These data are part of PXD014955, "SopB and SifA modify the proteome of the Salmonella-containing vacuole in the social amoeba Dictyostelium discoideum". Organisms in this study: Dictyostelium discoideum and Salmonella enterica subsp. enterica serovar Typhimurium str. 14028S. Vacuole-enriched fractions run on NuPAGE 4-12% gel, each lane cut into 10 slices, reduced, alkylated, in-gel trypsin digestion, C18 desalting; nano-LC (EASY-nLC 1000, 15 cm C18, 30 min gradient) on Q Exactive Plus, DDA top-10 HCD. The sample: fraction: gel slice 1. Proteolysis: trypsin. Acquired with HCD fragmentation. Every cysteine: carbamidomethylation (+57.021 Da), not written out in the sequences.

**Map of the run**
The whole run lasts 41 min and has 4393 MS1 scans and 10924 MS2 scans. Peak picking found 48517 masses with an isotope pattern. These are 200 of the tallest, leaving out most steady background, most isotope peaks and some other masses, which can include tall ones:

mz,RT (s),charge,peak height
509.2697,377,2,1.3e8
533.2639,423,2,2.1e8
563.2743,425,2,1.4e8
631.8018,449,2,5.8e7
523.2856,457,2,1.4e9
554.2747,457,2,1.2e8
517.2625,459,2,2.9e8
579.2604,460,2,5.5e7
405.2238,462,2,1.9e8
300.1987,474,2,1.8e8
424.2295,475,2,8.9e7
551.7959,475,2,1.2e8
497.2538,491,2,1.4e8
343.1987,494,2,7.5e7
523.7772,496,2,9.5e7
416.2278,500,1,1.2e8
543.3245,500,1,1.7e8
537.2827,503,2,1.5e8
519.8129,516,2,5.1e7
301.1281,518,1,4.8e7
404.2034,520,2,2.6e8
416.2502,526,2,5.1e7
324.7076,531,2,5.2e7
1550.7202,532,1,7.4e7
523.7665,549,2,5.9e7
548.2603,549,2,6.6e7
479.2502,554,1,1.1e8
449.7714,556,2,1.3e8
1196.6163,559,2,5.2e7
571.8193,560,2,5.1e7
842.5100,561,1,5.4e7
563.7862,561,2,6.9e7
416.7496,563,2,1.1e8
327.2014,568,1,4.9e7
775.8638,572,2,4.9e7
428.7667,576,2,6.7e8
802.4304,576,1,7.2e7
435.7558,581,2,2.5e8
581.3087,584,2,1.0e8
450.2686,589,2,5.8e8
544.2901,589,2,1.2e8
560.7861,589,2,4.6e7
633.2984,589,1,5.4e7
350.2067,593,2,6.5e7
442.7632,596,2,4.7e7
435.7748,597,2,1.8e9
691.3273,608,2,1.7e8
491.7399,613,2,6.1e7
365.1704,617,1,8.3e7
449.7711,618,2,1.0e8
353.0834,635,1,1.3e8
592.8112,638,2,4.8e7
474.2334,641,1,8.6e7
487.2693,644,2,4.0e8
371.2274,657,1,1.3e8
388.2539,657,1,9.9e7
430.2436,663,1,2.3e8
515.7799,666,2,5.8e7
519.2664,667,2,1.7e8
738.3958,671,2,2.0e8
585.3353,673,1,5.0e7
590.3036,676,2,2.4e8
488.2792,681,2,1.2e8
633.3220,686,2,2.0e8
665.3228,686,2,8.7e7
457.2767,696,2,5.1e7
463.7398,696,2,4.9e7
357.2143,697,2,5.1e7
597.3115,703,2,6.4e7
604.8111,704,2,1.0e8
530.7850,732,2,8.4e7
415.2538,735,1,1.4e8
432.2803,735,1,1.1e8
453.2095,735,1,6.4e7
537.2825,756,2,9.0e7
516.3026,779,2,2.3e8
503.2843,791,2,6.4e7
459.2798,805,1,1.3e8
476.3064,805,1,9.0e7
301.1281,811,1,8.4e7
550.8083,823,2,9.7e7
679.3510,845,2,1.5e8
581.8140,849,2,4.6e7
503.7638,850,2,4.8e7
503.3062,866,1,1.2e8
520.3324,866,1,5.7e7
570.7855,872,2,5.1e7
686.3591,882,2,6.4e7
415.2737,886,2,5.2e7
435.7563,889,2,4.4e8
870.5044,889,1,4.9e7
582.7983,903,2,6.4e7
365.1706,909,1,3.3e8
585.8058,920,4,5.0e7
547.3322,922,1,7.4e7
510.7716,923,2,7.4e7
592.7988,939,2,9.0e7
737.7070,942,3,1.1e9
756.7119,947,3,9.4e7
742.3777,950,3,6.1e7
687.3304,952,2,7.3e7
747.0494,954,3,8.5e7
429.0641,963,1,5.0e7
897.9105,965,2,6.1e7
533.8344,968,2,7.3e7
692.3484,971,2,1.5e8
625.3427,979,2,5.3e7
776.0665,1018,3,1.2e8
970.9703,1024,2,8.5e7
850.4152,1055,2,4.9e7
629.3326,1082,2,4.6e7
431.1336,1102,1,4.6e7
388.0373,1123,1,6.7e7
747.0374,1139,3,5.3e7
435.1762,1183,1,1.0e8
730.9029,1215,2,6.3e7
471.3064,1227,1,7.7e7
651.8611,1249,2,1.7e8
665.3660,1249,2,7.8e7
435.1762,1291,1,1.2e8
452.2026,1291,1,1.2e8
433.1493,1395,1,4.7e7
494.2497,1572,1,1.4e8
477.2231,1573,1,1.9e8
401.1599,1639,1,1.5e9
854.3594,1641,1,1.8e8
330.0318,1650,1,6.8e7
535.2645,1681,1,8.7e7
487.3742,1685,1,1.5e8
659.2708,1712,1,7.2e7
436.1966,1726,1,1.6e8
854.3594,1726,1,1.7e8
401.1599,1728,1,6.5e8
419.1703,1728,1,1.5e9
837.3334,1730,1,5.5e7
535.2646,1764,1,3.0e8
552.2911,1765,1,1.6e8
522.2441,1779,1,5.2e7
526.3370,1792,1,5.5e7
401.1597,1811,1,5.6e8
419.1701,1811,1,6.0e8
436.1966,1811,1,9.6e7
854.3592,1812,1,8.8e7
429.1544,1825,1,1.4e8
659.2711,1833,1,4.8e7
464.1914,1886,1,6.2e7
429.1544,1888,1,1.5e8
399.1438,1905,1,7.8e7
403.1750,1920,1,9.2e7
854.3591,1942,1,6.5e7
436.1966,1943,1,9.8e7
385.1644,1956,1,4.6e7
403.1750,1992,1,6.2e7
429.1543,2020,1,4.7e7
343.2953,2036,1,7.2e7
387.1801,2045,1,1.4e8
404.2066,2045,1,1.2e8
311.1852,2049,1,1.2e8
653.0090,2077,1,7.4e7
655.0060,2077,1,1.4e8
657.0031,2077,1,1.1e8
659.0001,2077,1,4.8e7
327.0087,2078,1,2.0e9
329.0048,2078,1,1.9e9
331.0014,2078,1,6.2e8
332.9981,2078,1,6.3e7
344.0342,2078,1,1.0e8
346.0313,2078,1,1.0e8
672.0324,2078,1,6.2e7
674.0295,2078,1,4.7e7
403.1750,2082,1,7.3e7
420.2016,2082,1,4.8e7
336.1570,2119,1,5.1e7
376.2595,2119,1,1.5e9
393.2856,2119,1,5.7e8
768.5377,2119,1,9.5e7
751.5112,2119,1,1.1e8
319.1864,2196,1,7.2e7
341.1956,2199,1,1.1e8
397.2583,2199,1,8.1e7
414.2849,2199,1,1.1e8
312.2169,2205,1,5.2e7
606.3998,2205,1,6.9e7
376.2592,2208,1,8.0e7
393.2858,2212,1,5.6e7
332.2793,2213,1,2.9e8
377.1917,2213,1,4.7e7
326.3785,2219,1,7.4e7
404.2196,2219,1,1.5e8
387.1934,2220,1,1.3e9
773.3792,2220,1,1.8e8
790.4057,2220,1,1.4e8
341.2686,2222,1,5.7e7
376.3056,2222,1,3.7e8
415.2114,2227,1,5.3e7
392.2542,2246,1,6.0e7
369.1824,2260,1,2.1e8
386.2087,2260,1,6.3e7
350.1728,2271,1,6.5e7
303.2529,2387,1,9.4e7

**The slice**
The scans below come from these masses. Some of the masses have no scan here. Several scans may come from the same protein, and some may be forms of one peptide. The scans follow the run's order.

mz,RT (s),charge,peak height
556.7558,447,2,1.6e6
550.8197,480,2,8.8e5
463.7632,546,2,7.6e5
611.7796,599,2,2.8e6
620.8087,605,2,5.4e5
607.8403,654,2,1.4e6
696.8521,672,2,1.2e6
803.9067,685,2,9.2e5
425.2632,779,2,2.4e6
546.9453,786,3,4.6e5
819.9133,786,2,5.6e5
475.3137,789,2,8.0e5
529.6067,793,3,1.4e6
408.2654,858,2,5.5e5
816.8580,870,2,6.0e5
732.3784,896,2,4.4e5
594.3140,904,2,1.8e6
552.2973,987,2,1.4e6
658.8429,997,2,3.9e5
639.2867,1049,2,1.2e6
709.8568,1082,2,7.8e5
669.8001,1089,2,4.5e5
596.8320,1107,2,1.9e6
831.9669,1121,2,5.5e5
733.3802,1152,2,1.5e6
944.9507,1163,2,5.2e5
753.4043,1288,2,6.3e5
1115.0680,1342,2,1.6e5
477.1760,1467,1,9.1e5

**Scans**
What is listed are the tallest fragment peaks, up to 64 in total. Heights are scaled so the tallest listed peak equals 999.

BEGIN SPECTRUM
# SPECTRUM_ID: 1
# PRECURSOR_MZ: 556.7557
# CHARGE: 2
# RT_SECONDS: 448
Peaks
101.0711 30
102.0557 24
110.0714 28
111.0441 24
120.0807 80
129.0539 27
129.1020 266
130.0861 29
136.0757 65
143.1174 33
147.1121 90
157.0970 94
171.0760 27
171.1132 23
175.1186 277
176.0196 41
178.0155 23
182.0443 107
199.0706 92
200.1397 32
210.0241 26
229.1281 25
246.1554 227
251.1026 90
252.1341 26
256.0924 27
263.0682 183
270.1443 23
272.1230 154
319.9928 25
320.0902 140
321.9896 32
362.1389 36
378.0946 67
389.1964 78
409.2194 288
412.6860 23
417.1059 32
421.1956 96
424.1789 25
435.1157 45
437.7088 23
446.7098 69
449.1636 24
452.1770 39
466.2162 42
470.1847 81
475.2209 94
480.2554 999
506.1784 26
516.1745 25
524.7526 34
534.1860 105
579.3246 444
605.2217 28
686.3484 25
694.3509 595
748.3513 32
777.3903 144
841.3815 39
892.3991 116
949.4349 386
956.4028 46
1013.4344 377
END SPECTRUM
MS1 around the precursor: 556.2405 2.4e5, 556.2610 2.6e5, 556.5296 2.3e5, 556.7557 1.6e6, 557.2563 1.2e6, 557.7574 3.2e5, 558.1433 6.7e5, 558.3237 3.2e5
Matched peaks: 175.1186 (y1 +R) | 246.1554 (y2 +A) | 409.2194 (y3 +Y) | 480.2554 (y4 +A) | 579.3246 (y5 +V) | 694.3509 (y6 +D) | 841.3815 (y7 +M[+15.9949]) | 421.1956 (y7^2+) | 956.4028 (y8 +D) | 1013.4344 (y9 +G) | 157.0970 (b2 +VG) | 272.1230 (b3 +D) | 534.1860 (b5 +M[+15.9949]D) | 229.1281 (y2-NH3) | 777.3903 (y7-CH4SO) | 389.1964 (y7-CH4SO^2+) | 412.6860 (y7-NH3^2+) | 949.4349 (y9-CH4SO) | 470.1847 (b5-CH4SO) | 516.1745 (b5-H2O) | 129.1020 (a2) | 524.7526 (parent-CH4SO^2+) | 143.1174 (int(VA-CO)) | 171.1132 (int(VA)) | 263.0682 (int(DM[+15.9949])) | 320.0902 (int(GDM[+15.9949])) | 362.1389 (int(M[+15.9949]DV)) | 378.0946 (int(DM[+15.9949]D)) | 435.1157 (int(GDM[+15.9949]D)) | 136.0757 (Y immonium)
Peptide: VGDM[+15.9949]DVAYAR
Probability correct: 99%

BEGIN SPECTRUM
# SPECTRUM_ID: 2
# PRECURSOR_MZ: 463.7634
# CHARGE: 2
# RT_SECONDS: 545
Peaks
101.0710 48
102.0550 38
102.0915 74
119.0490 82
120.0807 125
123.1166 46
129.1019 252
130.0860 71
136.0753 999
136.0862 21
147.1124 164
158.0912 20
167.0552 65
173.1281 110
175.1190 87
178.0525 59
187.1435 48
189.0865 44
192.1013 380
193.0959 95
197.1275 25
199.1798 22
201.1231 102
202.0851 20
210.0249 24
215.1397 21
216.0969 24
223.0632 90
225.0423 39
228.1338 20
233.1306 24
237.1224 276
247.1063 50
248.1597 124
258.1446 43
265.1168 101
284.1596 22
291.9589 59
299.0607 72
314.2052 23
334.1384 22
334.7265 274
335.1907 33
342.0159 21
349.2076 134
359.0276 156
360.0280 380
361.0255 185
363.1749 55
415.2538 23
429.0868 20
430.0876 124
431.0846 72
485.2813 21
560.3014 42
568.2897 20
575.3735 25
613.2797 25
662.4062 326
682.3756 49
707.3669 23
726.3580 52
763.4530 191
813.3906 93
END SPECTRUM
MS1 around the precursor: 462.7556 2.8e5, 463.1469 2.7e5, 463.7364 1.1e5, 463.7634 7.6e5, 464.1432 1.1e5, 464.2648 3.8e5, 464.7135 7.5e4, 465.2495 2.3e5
Matched peaks: 147.1124 (y1 +K) | 248.1597 (y2 +T) | 349.2076 (y3 +T) | 575.3735 (y5 +IL) | 662.4062 (y6 +S) | 763.4530 (y7 +T) | 265.1168 (b2 +YT) | 129.1019 (y1-H2O) | 130.0860 (y1-NH3) | 247.1063 (b2-H2O) | 334.1384 (b3-H2O) | 560.3014 (b5-H2O) | 237.1224 (a2) | 314.2052 (int(SIL)) | 415.2538 (int(TSIL)) | 136.0753 (Y immonium)
Peptide: YTSILTTK
Probability correct: 99%

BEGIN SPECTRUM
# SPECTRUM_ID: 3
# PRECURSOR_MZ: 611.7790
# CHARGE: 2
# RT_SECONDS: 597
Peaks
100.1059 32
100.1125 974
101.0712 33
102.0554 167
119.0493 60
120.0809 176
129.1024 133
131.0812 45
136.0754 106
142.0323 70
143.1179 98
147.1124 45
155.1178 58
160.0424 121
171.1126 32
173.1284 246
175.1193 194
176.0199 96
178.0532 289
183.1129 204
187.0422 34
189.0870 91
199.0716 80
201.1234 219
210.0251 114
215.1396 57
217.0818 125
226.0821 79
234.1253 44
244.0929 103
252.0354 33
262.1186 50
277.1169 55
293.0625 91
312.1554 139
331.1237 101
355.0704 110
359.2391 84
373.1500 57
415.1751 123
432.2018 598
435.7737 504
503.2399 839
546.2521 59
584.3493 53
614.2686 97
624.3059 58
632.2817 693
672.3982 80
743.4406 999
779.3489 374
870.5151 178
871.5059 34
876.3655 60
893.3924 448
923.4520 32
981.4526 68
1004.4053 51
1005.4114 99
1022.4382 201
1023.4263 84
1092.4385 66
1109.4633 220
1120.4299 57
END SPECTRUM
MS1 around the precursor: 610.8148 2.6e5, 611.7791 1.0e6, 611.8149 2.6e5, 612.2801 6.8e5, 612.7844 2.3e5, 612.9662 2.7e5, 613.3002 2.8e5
Matched peaks: 175.1193 (y1 +R) | 432.2018 (y3 +PC) | 503.2399 (y4 +A) | 632.2817 (y5 +E) | 779.3489 (y6 +F) | 893.3924 (y7 +N) | 1022.4382 (y8 +E) | 1109.4633 (y9 +S) | 201.1234 (b2 +LS) | 415.1751 (y3-NH3) | 614.2686 (y5-H2O) | 876.3655 (y7-NH3) | 1005.4114 (y8-NH3) | 1092.4385 (y9-NH3) | 183.1129 (b2-H2O) | 312.1554 (b3-H2O) | 173.1284 (a2) | 189.0870 (int(SE-CO)) | 199.0716 (int(SE-H2O)) | 217.0818 (int(SE)) | 226.0821 (int(EN-H2O)) | 234.1253 (int(NF-CO)) | 244.0929 (int(EN)) | 262.1186 (int(NF)) | 277.1169 (int(FE)) | 331.1237 (int(SEN)) | 102.0554 (E immonium) | 120.0809 (F immonium)
Peptide: LSENFEAPCR
Probability correct: 99%

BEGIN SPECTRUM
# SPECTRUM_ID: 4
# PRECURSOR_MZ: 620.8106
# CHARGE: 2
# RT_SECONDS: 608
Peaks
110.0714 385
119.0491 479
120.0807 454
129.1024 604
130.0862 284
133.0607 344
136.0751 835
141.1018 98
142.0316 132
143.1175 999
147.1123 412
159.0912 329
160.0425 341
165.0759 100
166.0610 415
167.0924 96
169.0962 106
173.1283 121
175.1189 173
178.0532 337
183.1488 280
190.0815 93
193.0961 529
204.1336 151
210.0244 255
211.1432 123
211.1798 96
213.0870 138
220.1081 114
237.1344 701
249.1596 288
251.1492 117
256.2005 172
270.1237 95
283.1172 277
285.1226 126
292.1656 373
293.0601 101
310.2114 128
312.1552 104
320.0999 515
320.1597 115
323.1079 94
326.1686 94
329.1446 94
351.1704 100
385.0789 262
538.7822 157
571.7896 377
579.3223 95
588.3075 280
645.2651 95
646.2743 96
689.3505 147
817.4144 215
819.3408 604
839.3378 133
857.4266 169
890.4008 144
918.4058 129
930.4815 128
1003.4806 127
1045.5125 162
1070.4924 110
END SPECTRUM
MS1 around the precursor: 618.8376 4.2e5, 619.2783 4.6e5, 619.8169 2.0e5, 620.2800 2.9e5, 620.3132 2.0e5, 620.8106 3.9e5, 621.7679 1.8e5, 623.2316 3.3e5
Matched peaks: no ion series assigned
Peptide: unknown

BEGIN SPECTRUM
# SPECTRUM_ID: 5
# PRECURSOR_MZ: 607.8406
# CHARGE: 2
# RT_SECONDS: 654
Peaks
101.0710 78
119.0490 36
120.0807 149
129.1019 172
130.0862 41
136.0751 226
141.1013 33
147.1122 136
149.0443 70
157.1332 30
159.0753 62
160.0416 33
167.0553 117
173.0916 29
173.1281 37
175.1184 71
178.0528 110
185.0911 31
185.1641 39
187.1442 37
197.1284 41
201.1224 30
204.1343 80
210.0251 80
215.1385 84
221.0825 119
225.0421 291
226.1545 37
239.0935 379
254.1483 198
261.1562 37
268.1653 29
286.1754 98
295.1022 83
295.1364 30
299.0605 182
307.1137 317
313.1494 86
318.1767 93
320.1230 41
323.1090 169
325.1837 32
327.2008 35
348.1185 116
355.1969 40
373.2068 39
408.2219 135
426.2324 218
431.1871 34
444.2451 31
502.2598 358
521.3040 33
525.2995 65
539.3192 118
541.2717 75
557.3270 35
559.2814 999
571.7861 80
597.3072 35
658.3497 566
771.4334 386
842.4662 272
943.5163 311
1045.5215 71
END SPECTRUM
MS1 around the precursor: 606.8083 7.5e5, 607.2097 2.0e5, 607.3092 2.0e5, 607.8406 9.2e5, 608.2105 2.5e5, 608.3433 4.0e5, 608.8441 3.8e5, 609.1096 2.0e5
Matched peaks: 147.1122 (y1 +K) | 204.1343 (y2 +G) | 261.1562 (y3 +G) | 318.1767 (y4 +G) | 502.2598 (y6 +PS) | 559.2814 (y7 +G) | 658.3497 (y8 +V) | 771.4334 (y9 +L) | 842.4662 (y10 +A) | 943.5163 (y11 +T) | 159.0753 (b2 +GT) | 373.2068 (b4 +IT) | 444.2451 (b5 +A) | 557.3270 (b6 +L) | 129.1019 (y1-H2O) | 130.0862 (y1-NH3) | 541.2717 (y7-H2O) | 254.1483 (b3-H2O) | 355.1969 (b4-H2O) | 426.2324 (b5-H2O) | 539.3192 (b6-H2O) | 173.0916 (int(TA)) | 185.0911 (int(PS)) | 187.1442 (int(TI-CO)) | 197.1284 (int(TI-H2O)) | 215.1385 (int(TI)) | 268.1653 (int(ITA-H2O)) | 286.1754 (int(ITA))
Peptide: GTITALVGPSGGGK
Probability correct: 99%

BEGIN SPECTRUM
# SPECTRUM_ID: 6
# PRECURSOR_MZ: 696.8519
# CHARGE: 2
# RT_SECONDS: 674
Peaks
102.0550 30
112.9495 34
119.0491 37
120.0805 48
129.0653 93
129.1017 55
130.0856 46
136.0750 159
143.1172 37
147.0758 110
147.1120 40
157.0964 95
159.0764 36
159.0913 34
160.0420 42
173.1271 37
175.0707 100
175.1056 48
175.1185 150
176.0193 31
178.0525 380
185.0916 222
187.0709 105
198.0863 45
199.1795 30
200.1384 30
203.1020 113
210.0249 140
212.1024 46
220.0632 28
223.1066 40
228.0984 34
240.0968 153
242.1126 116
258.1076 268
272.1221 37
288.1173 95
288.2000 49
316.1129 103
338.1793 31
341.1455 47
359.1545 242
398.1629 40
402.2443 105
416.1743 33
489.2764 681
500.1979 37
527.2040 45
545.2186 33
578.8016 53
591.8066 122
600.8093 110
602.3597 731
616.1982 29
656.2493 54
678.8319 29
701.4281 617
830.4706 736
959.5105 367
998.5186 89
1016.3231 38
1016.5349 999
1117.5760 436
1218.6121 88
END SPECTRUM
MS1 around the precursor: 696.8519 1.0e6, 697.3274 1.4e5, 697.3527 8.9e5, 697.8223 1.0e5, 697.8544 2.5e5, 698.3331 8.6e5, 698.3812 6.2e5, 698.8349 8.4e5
Matched peaks: 175.1185 (y1 +R) | 288.2000 (y2 +I) | 402.2443 (y3 +N) | 489.2764 (y4 +S) | 602.3597 (y5 +I) | 701.4281 (y6 +V) | 830.4706 (y7 +E) | 959.5105 (y8 +E) | 1016.5349 (y9 +G) | 1117.5760 (y10 +T) | 175.0707 (b2 +SS) | 998.5186 (y9-H2O) | 600.8093 (y11-H2O^2+) | 258.1076 (b3-H2O) | 359.1545 (b4-H2O) | 416.1743 (b5-H2O) | 545.2186 (b6-H2O) | 147.0758 (a2) | 159.0764 (int(TG)) | 175.1056 (int(TT-CO)) | 185.0916 (int(TT-H2O)) | 187.0709 (int(GE)) | 203.1020 (int(TT)) | 288.1173 (int(TGE)) | 316.1129 (int(GEE)) | 102.0550 (E immonium)
Peptide: SSTTGEEVISNIR
Probability correct: 99%

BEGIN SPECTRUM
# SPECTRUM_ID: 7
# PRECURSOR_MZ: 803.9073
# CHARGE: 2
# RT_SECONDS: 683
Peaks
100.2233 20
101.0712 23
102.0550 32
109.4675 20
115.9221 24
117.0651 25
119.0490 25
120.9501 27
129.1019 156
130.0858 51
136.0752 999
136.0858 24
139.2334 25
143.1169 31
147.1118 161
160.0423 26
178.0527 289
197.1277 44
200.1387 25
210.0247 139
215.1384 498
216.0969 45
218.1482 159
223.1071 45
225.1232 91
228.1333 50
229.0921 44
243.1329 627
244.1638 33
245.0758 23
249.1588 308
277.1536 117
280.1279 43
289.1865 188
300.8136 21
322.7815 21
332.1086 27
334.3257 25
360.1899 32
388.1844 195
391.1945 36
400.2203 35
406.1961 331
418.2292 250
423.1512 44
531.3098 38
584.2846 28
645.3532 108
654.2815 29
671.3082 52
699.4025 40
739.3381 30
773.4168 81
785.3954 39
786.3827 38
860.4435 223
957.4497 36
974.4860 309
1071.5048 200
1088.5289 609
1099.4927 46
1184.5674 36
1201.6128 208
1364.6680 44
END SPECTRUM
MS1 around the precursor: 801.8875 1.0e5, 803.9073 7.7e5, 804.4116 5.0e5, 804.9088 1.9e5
Matched peaks: 147.1118 (y1 +K) | 218.1482 (y2 +A) | 289.1865 (y3 +A) | 418.2292 (y4 +E) | 531.3098 (y5 +I) | 645.3532 (y6 +N) | 773.4168 (y7 +Q) | 860.4435 (y8 +S) | 974.4860 (y9 +N) | 1088.5289 (y10 +N) | 1201.6128 (y11 +I) | 1364.6680 (y12 +Y) | 243.1329 (b2 +EL) | 406.1961 (b3 +Y) | 129.1019 (y1-H2O) | 130.0858 (y1-NH3) | 200.1387 (y2-H2O) | 400.2203 (y4-H2O) | 957.4497 (y9-NH3) | 1071.5048 (y10-NH3) | 225.1232 (b2-H2O) | 388.1844 (b3-H2O) | 102.0550 (a1) | 215.1384 (a2) | 216.0969 (int(SQ)) | 228.1333 (int(IN)) | 229.0921 (int(NN)) | 249.1588 (int(LY-CO)) | 277.1536 (int(LY)) | 391.1945 (int(YIN)) | 101.0712 (Q immonium) | 136.0752 (Y immonium)
Peptide: ELYINNSQNIEAAK
Probability correct: 99%

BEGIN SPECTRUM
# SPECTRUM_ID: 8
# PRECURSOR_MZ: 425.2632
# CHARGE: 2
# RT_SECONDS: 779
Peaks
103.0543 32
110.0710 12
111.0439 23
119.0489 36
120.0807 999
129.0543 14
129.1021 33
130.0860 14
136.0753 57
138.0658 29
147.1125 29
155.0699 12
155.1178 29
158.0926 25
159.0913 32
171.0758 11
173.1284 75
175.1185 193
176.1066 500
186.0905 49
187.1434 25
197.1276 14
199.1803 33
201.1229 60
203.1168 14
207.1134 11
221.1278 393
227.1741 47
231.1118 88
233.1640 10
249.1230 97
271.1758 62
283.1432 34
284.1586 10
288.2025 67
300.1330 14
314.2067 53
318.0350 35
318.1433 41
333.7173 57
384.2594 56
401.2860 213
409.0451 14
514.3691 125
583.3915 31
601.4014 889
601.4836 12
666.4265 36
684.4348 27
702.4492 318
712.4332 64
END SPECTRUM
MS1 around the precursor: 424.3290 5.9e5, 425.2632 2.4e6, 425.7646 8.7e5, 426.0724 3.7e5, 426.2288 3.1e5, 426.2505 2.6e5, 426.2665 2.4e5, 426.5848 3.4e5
Matched peaks: 175.1185 (y1 +R) | 288.2025 (y2 +I) | 401.2860 (y3 +L) | 514.3691 (y4 +I) | 601.4014 (y5 +S) | 702.4492 (y6 +T) | 249.1230 (b2 +FT) | 158.0926 (y1-NH3) | 271.1758 (y2-NH3) | 384.2594 (y3-NH3) | 583.3915 (y5-H2O) | 684.4348 (y6-H2O) | 231.1118 (b2-H2O) | 318.1433 (b3-H2O) | 221.1278 (a2) | 173.1284 (int(SI-CO)) | 199.1803 (int(IL-CO)) | 201.1229 (int(SI)) | 227.1741 (int(IL)) | 314.2067 (int(SIL)) | 120.0807 (F immonium)
Peptide: FTSILIR
Probability correct: 99%

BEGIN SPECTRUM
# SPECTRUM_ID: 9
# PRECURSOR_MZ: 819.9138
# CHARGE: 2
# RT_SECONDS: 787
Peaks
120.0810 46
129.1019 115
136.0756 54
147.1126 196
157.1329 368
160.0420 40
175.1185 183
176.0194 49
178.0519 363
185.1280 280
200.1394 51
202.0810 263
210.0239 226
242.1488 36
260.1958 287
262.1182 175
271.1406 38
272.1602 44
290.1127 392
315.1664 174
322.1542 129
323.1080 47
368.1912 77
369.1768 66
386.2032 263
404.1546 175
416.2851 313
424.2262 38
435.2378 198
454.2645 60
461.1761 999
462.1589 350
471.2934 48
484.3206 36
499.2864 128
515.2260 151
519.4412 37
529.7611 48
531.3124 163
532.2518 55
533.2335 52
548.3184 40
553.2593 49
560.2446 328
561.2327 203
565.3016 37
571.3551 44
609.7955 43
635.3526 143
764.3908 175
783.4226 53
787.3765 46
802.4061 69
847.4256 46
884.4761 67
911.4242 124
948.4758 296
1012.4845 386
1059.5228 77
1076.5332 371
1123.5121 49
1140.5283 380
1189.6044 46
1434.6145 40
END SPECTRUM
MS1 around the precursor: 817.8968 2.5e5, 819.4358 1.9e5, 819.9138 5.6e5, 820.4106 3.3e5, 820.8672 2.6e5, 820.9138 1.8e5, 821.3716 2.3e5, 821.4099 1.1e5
Matched peaks: 175.1185 (y1 +R) | 322.1542 (y2 +M[+15.9949]) | 435.2378 (y3 +L) | 548.3184 (y4 +I) | 635.3526 (y5 +S) | 764.3908 (y6 +E) | 911.4242 (y7 +M[+15.9949]) | 1012.4845 (y8 +T) | 1140.5283 (y9 +Q) | 185.1280 (b2 +AI) | 272.1602 (b3 +S) | 386.2032 (b4 +N) | 499.2864 (b5 +I) | 484.3206 (y4-CH4SO) | 571.3551 (y5-CH4SO) | 948.4758 (y8-CH4SO) | 1076.5332 (y9-CH4SO) | 1123.5121 (y9-NH3) | 368.1912 (b4-H2O) | 369.1768 (b4-NH3) | 157.1329 (a2) | 471.2934 (a5) | 315.1664 (int(ISN))
Peptide: AISNIQTM[+15.9949]ESILM[+15.9949]R
Probability correct: 99%

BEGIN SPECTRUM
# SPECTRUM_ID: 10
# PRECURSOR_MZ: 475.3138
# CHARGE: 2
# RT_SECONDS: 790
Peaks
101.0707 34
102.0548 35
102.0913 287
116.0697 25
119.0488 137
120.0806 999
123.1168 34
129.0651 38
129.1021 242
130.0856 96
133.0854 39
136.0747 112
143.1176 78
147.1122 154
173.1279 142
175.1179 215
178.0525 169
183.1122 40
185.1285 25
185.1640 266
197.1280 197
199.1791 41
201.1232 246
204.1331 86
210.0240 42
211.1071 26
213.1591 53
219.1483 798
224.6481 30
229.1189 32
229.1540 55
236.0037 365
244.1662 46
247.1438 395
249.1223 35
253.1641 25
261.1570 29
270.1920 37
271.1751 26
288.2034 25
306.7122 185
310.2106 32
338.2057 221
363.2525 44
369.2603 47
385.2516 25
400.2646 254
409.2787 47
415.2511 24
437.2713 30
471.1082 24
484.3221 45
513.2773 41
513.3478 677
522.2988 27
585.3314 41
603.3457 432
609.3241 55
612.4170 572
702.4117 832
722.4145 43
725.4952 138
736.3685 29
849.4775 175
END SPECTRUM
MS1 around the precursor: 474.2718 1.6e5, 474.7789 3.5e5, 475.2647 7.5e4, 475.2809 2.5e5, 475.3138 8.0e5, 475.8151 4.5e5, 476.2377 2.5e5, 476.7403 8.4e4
Matched peaks: 147.1122 (y1 +K) | 244.1662 (y2 +P) | 400.2646 (y3 +R) | 513.3478 (y4 +I) | 612.4170 (y5 +V) | 306.7122 (y5^2+) | 725.4952 (y6 +I) | 363.2525 (y6^2+) | 338.2057 (b3 +[-17.0265]-QII) | 437.2713 (b4 +V) | 129.1021 (y1-H2O) | 130.0856 (y1-NH3) | 197.1280 (a2) | 310.2106 (a3) | 409.2787 (a4) | 369.2603 (int(VIR)) | 101.0707 (Q immonium)
Peptide: [-17.0265]-QIIVIRPK
Probability correct: 99%

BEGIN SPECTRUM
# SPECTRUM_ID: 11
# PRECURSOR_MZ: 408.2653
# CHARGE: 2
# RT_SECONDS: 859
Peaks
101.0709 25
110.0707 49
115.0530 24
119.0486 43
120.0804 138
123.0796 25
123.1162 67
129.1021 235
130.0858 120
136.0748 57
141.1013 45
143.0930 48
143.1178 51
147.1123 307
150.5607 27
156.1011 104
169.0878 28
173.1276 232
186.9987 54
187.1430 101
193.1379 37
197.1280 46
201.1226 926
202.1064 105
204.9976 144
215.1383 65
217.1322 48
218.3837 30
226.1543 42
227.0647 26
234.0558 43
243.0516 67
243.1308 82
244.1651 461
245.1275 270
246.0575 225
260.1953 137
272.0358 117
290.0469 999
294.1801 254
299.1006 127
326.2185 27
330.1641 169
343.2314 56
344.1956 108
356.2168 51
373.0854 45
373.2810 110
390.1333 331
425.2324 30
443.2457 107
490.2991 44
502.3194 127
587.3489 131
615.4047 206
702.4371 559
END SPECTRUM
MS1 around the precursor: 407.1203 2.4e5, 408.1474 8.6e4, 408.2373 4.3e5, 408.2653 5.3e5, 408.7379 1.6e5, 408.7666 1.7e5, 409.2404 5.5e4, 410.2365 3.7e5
Matched peaks: 147.1123 (y1 +K) | 260.1953 (y2 +L) | 373.2810 (y3 +L) | 615.4047 (y5 +T[+27.9949]L) | 702.4371 (y6 +S) | 201.1226 (b2 +LS) | 330.1641 (b3 +T[+27.9949]) | 443.2457 (b4 +L) | 129.1021 (y1-H2O) | 130.0858 (y1-NH3) | 173.1276 (a2) | 356.2168 (int(T[+27.9949]LL))
Peptide: LST[+27.9949]LLLK
Probability correct: 55%
Other candidates: VTLELLK, 20%; ISIELLK, 15%

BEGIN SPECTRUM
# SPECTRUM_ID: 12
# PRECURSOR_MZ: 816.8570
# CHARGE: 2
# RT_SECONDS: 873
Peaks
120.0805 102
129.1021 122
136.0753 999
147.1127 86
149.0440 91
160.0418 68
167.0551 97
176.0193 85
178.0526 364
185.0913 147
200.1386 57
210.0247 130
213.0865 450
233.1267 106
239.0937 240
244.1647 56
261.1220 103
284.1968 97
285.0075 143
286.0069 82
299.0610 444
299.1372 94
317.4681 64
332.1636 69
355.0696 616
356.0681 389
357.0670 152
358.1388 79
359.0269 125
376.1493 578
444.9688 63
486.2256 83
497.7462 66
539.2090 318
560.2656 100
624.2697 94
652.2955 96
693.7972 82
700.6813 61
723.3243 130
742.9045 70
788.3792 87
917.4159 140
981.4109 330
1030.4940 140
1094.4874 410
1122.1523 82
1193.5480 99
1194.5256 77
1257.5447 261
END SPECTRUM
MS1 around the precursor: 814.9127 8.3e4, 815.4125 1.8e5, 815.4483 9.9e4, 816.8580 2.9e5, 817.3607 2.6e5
Matched peaks: 147.1127 (y1 +K) | 624.2697 (y5) | 723.3243 (y6 +V) | 981.4109 (y8 +EE) | 1094.4874 (y9 +L) | 1257.5447 (y10 +Y) | 213.0865 (b2 +DP) | 376.1493 (b3 +Y) | 539.2090 (b4 +Y) | 652.2955 (b5 +L) | 129.1021 (y1-H2O) | 560.2656 (y5-CH4SO) | 788.3792 (y7-CH4SO) | 917.4159 (y8-CH4SO) | 1030.4940 (y9-CH4SO) | 358.1388 (b3-H2O) | 185.0913 (a2) | 233.1267 (int(PY-CO)) | 261.1220 (int(PY)) | 136.0753 (Y immonium)
Peptide: DPYYLEEVSQM[+15.9949]DK
Probability correct: 99%

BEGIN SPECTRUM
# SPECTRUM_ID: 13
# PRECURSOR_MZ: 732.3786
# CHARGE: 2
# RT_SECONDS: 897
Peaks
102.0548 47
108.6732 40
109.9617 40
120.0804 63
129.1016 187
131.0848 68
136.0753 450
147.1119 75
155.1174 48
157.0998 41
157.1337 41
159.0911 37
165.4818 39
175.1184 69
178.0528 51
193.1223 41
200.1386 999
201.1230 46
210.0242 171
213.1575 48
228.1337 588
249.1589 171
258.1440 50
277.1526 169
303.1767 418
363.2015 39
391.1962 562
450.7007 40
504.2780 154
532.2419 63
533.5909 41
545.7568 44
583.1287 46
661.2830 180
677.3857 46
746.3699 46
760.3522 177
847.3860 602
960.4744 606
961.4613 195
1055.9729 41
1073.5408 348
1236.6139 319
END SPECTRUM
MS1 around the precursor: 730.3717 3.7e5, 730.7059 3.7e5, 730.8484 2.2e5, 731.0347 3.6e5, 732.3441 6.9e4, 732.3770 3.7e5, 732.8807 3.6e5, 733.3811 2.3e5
Matched peaks: 175.1184 (y1 +R) | 303.1767 (y2 +Q) | 532.2419 (y4 +ND) | 661.2830 (y5 +E) | 760.3522 (y6 +V) | 847.3860 (y7 +S) | 960.4744 (y8 +L) | 1073.5408 (y9 +I) | 1236.6139 (y10 +Y) | 228.1337 (b2 +NI) | 391.1962 (b3 +Y) | 504.2780 (b4 +I) | 200.1386 (a2) | 363.2015 (a3) | 201.1230 (int(LS)) | 249.1589 (int(IY-CO)) | 277.1526 (int(IY)) | 102.0548 (E immonium) | 136.0753 (Y immonium)
Peptide: NIYILSVENDQR
Probability correct: 99%

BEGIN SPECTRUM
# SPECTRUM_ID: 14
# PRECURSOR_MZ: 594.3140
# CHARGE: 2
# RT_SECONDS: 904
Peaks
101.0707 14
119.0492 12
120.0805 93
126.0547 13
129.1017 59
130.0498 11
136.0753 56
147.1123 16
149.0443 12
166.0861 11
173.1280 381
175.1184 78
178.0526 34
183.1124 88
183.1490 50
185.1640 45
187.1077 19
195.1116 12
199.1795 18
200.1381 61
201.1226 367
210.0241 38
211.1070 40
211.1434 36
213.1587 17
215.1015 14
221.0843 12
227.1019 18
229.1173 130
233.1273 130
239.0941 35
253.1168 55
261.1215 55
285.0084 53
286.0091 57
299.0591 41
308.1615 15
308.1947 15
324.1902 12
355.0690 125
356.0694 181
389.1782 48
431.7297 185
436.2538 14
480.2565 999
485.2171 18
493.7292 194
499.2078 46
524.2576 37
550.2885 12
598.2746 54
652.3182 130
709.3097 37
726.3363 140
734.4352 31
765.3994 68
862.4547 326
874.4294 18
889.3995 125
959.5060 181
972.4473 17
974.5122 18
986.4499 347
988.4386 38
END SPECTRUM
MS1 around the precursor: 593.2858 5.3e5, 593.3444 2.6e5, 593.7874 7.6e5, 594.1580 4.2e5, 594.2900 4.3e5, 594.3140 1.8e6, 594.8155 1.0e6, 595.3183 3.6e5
Matched peaks: 175.1184 (y1 +R) | 524.2576 (y3 +WY) | 652.3182 (y4 +Q) | 765.3994 (y5 +I) | 862.4547 (y6 +P) | 431.7297 (y6^2+) | 959.5060 (y7 +P) | 480.2565 (y7^2+) | 229.1173 (b2 +EV) | 211.1070 (b2-H2O) | 308.1615 (b3-H2O) | 201.1226 (a2) | 183.1490 (int(PI-CO)) | 195.1116 (int(PP)) | 211.1434 (int(PI)) | 308.1947 (int(PPI)) | 436.2538 (int(PPIQ)) | 101.0707 (Q immonium) | 136.0753 (Y immonium)
Peptide: EVPPIQWYR
Probability correct: 95%

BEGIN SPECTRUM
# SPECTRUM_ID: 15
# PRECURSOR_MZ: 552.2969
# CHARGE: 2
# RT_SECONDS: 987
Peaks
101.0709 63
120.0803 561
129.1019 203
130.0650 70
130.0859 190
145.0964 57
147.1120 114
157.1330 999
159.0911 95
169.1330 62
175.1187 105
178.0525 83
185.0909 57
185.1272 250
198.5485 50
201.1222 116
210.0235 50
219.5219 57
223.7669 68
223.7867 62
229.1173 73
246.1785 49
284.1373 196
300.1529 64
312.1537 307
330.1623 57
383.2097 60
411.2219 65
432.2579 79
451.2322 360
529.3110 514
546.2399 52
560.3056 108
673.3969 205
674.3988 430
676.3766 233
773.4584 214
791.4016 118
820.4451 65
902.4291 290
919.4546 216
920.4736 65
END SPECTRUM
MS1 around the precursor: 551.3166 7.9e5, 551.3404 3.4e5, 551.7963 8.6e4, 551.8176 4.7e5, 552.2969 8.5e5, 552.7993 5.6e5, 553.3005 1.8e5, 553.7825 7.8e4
Matched peaks: 147.1120 (y1 +K) | 246.1785 (y2 +V) | 432.2579 (y3 +W) | 529.3110 (y4 +P) | 676.3766 (y5 +F) | 791.4016 (y6 +D) | 919.4546 (y7 +Q) | 185.1272 (b2 +AI) | 129.1019 (y1-H2O) | 130.0859 (y1-NH3) | 902.4291 (y7-NH3) | 451.2322 (y7-H2O^2+) | 157.1330 (a2) | 284.1373 (int(PW)) | 101.0709 (Q immonium) | 120.0803 (F immonium) | 159.0911 (W immonium)
Peptide: AIQDFPWVK
Probability correct: 99%

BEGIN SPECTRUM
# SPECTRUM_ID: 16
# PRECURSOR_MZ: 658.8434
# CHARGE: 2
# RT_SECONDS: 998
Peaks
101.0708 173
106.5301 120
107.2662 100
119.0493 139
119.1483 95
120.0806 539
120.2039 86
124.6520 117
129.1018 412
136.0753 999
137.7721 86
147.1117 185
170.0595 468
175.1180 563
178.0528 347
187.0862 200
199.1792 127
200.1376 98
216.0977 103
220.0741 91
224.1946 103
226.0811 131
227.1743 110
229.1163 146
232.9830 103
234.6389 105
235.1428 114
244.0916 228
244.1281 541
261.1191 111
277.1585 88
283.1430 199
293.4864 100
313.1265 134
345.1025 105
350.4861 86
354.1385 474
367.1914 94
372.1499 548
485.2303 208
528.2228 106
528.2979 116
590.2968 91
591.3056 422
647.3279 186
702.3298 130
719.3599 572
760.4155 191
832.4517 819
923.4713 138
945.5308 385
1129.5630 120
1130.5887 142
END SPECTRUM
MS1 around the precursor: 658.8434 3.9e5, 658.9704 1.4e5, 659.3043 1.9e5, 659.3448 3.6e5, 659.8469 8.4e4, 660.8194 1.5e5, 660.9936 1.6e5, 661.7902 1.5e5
Matched peaks: 175.1180 (y1 +R) | 591.3056 (y5) | 719.3599 (y6 +Q) | 832.4517 (y7 +L) | 945.5308 (y8 +L) | 244.0916 (b2 +[+27.9949]-SQ) | 372.1499 (b3 +Q) | 485.2303 (b4 +L) | 528.2979 (y9-H2O^2+) | 226.0811 (b2-H2O) | 354.1385 (b3-H2O) | 216.0977 (a2) | 101.0708 (Q immonium)
Peptide: [+27.9949]-SQQLLQSTLDR
Probability correct: 85%
Other candidates: S[+27.9949]QQLLQSTLDR, 5%

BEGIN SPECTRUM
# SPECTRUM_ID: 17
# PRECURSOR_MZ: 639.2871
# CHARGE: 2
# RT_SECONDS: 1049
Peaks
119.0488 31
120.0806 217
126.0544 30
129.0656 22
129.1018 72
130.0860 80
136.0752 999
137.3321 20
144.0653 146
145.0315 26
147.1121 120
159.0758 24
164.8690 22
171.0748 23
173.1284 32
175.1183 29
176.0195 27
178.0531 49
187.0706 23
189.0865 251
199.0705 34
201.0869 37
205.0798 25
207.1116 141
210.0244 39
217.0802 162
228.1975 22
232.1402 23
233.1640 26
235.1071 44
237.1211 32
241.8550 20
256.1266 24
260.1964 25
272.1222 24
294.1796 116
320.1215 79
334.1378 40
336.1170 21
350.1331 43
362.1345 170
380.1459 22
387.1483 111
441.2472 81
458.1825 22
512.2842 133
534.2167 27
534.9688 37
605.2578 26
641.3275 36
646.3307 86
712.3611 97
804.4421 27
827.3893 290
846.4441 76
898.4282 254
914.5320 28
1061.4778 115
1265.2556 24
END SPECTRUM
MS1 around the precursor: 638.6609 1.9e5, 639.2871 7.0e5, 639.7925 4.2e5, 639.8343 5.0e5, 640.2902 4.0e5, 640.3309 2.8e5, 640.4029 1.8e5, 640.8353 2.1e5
Matched peaks: 147.1121 (y1 +K) | 294.1796 (y2 +F) | 441.2472 (y3 +F) | 512.2842 (y4 +A) | 641.3275 (y5 +E) | 712.3611 (y6 +A) | 827.3893 (y7 +D) | 898.4282 (y8 +A) | 1061.4778 (y9 +Y) | 217.0802 (b2 +DT) | 380.1459 (b3 +Y) | 129.1018 (y1-H2O) | 130.0860 (y1-NH3) | 199.0705 (b2-H2O) | 362.1345 (b3-H2O) | 189.0865 (a2) | 159.0758 (int(AD-CO)) | 187.0706 (int(AD)) | 201.0869 (int(AE)) | 207.1116 (int(YA-CO)) | 235.1071 (int(YA)) | 272.1222 (int(AEA)) | 350.1331 (int(YAD)) | 387.1483 (int(ADAE)) | 120.0806 (F immonium) | 136.0752 (Y immonium)
Peptide: DTYADAEAFFK
Probability correct: 99%

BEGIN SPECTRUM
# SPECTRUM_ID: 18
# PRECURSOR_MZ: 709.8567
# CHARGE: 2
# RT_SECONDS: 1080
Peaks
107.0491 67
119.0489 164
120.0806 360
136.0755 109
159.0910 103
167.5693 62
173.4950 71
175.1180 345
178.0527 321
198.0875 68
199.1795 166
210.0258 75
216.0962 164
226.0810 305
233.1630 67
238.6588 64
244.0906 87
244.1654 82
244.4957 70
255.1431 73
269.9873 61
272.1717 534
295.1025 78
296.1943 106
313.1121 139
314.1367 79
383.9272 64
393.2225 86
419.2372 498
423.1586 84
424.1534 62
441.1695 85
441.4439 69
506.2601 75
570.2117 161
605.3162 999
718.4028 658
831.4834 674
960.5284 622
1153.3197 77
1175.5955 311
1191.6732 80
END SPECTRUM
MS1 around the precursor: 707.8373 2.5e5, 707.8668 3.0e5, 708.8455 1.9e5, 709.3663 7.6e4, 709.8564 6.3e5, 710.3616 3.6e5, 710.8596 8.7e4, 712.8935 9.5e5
Matched peaks: 175.1180 (y1 +R) | 272.1717 (y2 +P) | 419.2372 (y3 +F) | 605.3162 (y4 +W) | 718.4028 (y5 +I) | 831.4834 (y6 +L) | 960.5284 (y7 +E) | 1175.5955 (y9 +SQ) | 244.0906 (b2 +EN) | 255.1431 (y2-NH3) | 226.0810 (b2-H2O) | 313.1121 (b3-H2O) | 441.1695 (b4-H2O) | 570.2117 (b5-H2O) | 216.0962 (a2) | 120.0806 (F immonium) | 159.0910 (W immonium)
Peptide: ENSQELIWFPR
Probability correct: 99%

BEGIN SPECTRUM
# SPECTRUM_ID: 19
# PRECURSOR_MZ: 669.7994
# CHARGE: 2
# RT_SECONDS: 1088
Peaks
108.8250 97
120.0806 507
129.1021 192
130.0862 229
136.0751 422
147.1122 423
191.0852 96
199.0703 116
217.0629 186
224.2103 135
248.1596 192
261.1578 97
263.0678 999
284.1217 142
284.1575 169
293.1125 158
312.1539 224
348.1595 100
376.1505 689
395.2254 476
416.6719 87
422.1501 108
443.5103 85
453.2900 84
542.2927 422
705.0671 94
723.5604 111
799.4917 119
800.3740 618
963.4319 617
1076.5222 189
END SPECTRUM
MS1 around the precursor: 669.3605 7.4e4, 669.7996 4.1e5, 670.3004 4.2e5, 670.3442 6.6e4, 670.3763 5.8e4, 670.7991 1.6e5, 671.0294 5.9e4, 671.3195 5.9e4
Matched peaks: 147.1122 (y1 +K) | 248.1596 (y2 +T) | 395.2254 (y3 +F) | 542.2927 (y4 +F) | 800.3740 (y6 +EE) | 963.4319 (y7 +Y) | 1076.5222 (y8 +L) | 263.0678 (b2 +M[+15.9949]D) | 376.1505 (b3 +L) | 129.1021 (y1-H2O) | 130.0862 (y1-NH3) | 199.0703 (b2-CH4SO) | 312.1539 (b3-CH4SO) | 348.1595 (a3) | 293.1125 (int(YE)) | 422.1501 (int(YEE)) | 120.0806 (F immonium) | 136.0751 (Y immonium)
Peptide: M[+15.9949]DLYEEFFTK
Probability correct: 99%

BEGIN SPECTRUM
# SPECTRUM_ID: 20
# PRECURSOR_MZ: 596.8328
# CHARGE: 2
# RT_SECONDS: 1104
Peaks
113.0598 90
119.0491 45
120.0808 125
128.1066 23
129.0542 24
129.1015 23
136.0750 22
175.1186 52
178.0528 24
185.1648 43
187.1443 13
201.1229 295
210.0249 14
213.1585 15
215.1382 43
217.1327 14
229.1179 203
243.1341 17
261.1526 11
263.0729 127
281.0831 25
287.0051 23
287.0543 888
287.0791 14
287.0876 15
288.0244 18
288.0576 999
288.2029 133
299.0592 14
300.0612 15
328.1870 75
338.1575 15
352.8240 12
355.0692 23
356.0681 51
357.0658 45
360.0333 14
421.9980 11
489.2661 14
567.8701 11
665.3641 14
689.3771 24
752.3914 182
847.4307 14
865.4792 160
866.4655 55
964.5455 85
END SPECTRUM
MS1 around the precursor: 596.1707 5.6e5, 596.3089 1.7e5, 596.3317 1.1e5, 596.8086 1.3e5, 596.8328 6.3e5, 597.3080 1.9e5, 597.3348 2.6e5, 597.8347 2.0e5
Matched peaks: 175.1186 (y1 +R) | 288.2029 (y2 +L) | 665.3641 (y5 +YVD) | 752.3914 (y6 +S) | 865.4792 (y7 +L) | 964.5455 (y8 +V) | 229.1179 (b2 +DI) | 328.1870 (b3 +V) | 201.1229 (a2) | 136.0750 (Y immonium)
Peptide: DIVLSYVDLR
Probability correct: 99%

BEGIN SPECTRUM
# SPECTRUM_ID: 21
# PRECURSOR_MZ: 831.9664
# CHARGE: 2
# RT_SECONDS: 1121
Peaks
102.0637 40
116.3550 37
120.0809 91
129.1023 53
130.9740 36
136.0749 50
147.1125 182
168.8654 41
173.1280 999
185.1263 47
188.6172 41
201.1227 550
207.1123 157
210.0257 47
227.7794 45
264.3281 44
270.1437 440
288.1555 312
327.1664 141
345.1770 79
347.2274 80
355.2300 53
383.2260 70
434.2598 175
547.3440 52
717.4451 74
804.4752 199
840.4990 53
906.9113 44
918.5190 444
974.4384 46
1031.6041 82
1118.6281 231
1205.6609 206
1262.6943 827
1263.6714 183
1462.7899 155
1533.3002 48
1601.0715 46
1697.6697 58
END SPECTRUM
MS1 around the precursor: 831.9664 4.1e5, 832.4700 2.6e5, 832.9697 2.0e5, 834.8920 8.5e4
Matched peaks: 147.1125 (y1 +K) | 347.2274 (y3 +SL) | 434.2598 (y4 +S) | 547.3440 (y5 +L) | 717.4451 (y7 +GL) | 804.4752 (y8 +S) | 918.5190 (y9 +N) | 1031.6041 (y10 +I) | 1118.6281 (y11 +S) | 1205.6609 (y12 +S) | 1262.6943 (y13 +G) | 1462.7899 (y15 +SI) | 201.1227 (b2 +SI) | 288.1555 (b3 +S) | 129.1023 (y1-H2O) | 270.1437 (b3-H2O) | 383.2260 (b4-H2O) | 173.1280 (a2) | 345.1770 (int(SIGS))
Peptide: SISIGSSINSGLLSSLK
Probability correct: 99%

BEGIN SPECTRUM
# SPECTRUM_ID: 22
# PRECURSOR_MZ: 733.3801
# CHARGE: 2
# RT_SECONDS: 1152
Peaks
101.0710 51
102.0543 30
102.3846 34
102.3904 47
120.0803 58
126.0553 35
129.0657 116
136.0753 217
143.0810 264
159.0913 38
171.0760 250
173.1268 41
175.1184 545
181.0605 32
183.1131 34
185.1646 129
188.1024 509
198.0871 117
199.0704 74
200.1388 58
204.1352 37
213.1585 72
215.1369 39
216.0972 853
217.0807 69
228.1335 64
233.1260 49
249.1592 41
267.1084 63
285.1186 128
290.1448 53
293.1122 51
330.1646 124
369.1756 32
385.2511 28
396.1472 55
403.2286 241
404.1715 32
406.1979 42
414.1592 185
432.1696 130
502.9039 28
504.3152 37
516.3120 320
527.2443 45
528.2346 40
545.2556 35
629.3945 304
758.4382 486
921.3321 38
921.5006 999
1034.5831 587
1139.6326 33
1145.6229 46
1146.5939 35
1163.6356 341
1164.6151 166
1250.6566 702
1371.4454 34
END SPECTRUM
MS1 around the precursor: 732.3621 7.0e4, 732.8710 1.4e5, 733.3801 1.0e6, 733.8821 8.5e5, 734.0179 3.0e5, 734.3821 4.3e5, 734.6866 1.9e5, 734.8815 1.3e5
Matched peaks: 175.1184 (y1 +R) | 290.1448 (y2 +D) | 403.2286 (y3 +L) | 516.3120 (y4 +I) | 629.3945 (y5 +I) | 758.4382 (y6 +E) | 921.5006 (y7 +Y) | 1034.5831 (y8 +L) | 1163.6356 (y9 +E) | 1250.6566 (y10 +S) | 216.0972 (b2 +NT) | 432.1696 (b4 +SE) | 545.2556 (b5 +L) | 1145.6229 (y9-H2O) | 1146.5939 (y9-NH3) | 198.0871 (b2-H2O) | 199.0704 (b2-NH3) | 285.1186 (b3-H2O) | 414.1592 (b4-H2O) | 527.2443 (b5-H2O) | 188.1024 (a2) | 217.0807 (int(SE)) | 293.1122 (int(YE)) | 330.1646 (int(SEL)) | 406.1979 (int(ELY)) | 102.0543 (E immonium) | 136.0753 (Y immonium)
Peptide: NTSELYEIILDR
Probability correct: 99%

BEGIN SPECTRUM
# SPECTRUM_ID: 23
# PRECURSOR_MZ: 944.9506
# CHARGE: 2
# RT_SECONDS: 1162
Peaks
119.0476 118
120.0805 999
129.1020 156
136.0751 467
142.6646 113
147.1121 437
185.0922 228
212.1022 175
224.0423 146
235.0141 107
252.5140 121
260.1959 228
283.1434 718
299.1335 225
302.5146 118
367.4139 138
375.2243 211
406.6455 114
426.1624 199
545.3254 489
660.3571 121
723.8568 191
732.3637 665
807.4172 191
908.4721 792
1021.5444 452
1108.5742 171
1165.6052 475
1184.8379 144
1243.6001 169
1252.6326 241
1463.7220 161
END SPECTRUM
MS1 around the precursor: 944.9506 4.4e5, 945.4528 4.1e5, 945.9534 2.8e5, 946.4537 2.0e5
Matched peaks: 147.1121 (y1 +K) | 260.1959 (y2 +I) | 375.2243 (y3 +D) | 545.3254 (y5 +GI) | 660.3571 (y6 +D) | 807.4172 (y7 +F) | 908.4721 (y8 +T) | 1021.5444 (y9 +I) | 1108.5742 (y10 +S) | 1165.6052 (y11 +G) | 1252.6326 (y12 +S) | 1463.7220 (y14 +PN) | 732.3637 (y14^2+) | 426.1624 (b3 +FYD) | 129.1020 (y1-H2O) | 723.8568 (y14-NH3^2+) | 283.1434 (a2) | 212.1022 (int(PN)) | 299.1335 (int(PNS)) | 120.0805 (F immonium) | 136.0751 (Y immonium)
Peptide: FYDPNSGSITFDGIDIK
Probability correct: 99%

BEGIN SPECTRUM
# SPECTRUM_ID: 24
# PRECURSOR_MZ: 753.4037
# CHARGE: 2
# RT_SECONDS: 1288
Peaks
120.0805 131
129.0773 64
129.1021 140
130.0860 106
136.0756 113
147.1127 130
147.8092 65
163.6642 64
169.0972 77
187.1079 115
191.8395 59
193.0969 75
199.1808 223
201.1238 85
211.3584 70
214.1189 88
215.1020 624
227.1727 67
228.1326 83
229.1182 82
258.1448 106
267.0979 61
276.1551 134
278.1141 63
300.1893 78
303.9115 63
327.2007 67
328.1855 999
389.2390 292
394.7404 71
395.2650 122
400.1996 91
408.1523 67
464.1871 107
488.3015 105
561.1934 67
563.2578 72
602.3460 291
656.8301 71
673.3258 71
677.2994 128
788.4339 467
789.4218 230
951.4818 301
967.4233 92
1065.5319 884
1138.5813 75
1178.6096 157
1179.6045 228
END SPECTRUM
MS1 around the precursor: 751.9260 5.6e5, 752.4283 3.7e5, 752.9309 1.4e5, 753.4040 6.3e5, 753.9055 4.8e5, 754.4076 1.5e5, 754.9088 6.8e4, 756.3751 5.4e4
Matched peaks: 147.1127 (y1 +K) | 276.1551 (y2 +E) | 389.2390 (y3 +L) | 488.3015 (y4 +V) | 602.3460 (y5 +N) | 788.4339 (y6 +W) | 951.4818 (y7 +Y) | 1065.5319 (y8 +N) | 1178.6096 (y9 +I) | 215.1020 (b2 +VD) | 328.1855 (b3 +L) | 129.1021 (y1-H2O) | 130.0860 (y1-NH3) | 258.1448 (y2-H2O) | 187.1079 (a2) | 300.1893 (a3) | 199.1808 (int(LI-CO)) | 201.1238 (int(DL-CO)) | 214.1189 (int(NV)) | 227.1727 (int(LI)) | 228.1326 (int(IN)) | 229.1182 (int(DL)) | 278.1141 (int(NY)) | 327.2007 (int(NVL)) | 400.1996 (int(WNV)) | 563.2578 (int(YWNV)) | 136.0756 (Y immonium) | 1179.6045 (y9 iso1)
Peptide: VDLINYWNVLEK
Probability correct: 99%

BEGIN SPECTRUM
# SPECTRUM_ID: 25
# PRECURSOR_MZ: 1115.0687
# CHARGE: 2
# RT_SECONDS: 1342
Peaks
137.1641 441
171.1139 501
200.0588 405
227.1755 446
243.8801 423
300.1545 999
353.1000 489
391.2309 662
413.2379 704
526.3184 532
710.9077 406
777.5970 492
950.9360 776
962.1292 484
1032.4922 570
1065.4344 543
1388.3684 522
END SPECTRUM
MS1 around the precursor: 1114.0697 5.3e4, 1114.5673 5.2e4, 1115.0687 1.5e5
Matched peaks: 391.2309 (y3 +PFK) | 171.1139 (b2 +LG) | 300.1545 (b3 +E) | 413.2379 (b4 +I) | 526.3184 (b5 +L)
Peptide: LGEILQGDSAVLSDYQFPFK isolated at M+2
Probability correct: 75%

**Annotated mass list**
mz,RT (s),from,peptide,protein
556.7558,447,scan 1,VGDM[+15.9949]DVAYAR,DDB_G0287407
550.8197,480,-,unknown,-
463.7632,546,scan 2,YTSILTTK,nol6
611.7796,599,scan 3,LSENFEAPCR,phg1b
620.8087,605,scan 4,unknown,-
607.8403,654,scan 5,GTITALVGPSGGGK,abcB1
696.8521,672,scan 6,SSTTGEEVISNIR,abcB1
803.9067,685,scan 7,ELYINNSQNIEAAK,DDB_G0287407
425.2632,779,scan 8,FTSILIR,DDB_G0287407
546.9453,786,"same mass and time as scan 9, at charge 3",AISNIQTM[+15.9949]ESILM[+15.9949]R,DDB_G0287407
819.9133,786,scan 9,AISNIQTM[+15.9949]ESILM[+15.9949]R,DDB_G0287407
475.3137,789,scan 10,[-17.0265]-QIIVIRPK,nol6
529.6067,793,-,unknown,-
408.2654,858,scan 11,LST[+27.9949]LLLK (uncertain),"DDB_G0287407 (or a close relative), if the peptide is right"
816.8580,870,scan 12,DPYYLEEVSQM[+15.9949]DK,DDB_G0287407
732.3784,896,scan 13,NIYILSVENDQR,DDB_G0287407
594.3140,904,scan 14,EVPPIQWYR,phg1b
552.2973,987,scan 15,AIQDFPWVK,DDB_G0287407
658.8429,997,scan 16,[+27.9949]-SQQLLQSTLDR (site uncertain),DDB_G0287407
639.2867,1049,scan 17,DTYADAEAFFK,DDB_G0287407
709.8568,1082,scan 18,ENSQELIWFPR,DDB_G0287407
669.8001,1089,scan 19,M[+15.9949]DLYEEFFTK,phg1b
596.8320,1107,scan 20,DIVLSYVDLR,DDB_G0287407
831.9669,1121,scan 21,SISIGSSINSGLLSSLK,DDB_G0287407
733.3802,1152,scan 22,NTSELYEIILDR,DDB_G0287407
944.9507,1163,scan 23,FYDPNSGSITFDGIDIK,abcB1
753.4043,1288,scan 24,VDLINYWNVLEK,DDB_G0287407
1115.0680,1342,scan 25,LGEILQGDSAVLSDYQFPFK isolated at M+2 (uncertain),"phg1b, if the peptide is right"
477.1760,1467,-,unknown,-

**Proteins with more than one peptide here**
- Scans 1, 7, 8, 9, 12, 13, 15, 16, 17, 18, 20, 21, 22 and 24: 14 peptides of TPR repeat-containing protein DDB_G0287407 (DDB_G0287407, Q54KD0). These scans cover residues 9-20, 262-275, 403-412, 459-478, 509-521, 629-645, 694-700, 791-801, 904-915, 1059-1070, 1138-1151, 1270-1279 and 1292-1302 of its 1663 residues. Scan 11 may belong here too.
- Scans 2 and 10: 2 peptides of U3 snoRNP protein (nol6, Q54EN2). These scans cover residues 295-302 and 780-787 of its 1278 residues.
- Scans 3, 14 and 19: 3 peptides of Putative phagocytic receptor 1b (phg1b, Q54ZW0). These scans cover residues 207-216, 418-427 and 434-442 of its 587 residues. Scan 25 may belong here too.
- Scans 5, 6 and 23: 3 peptides of ABC transporter B family member 1 (abcB1, Q54BU4). These scans cover residues 526-538, 694-707 and 717-733 of its 909 residues.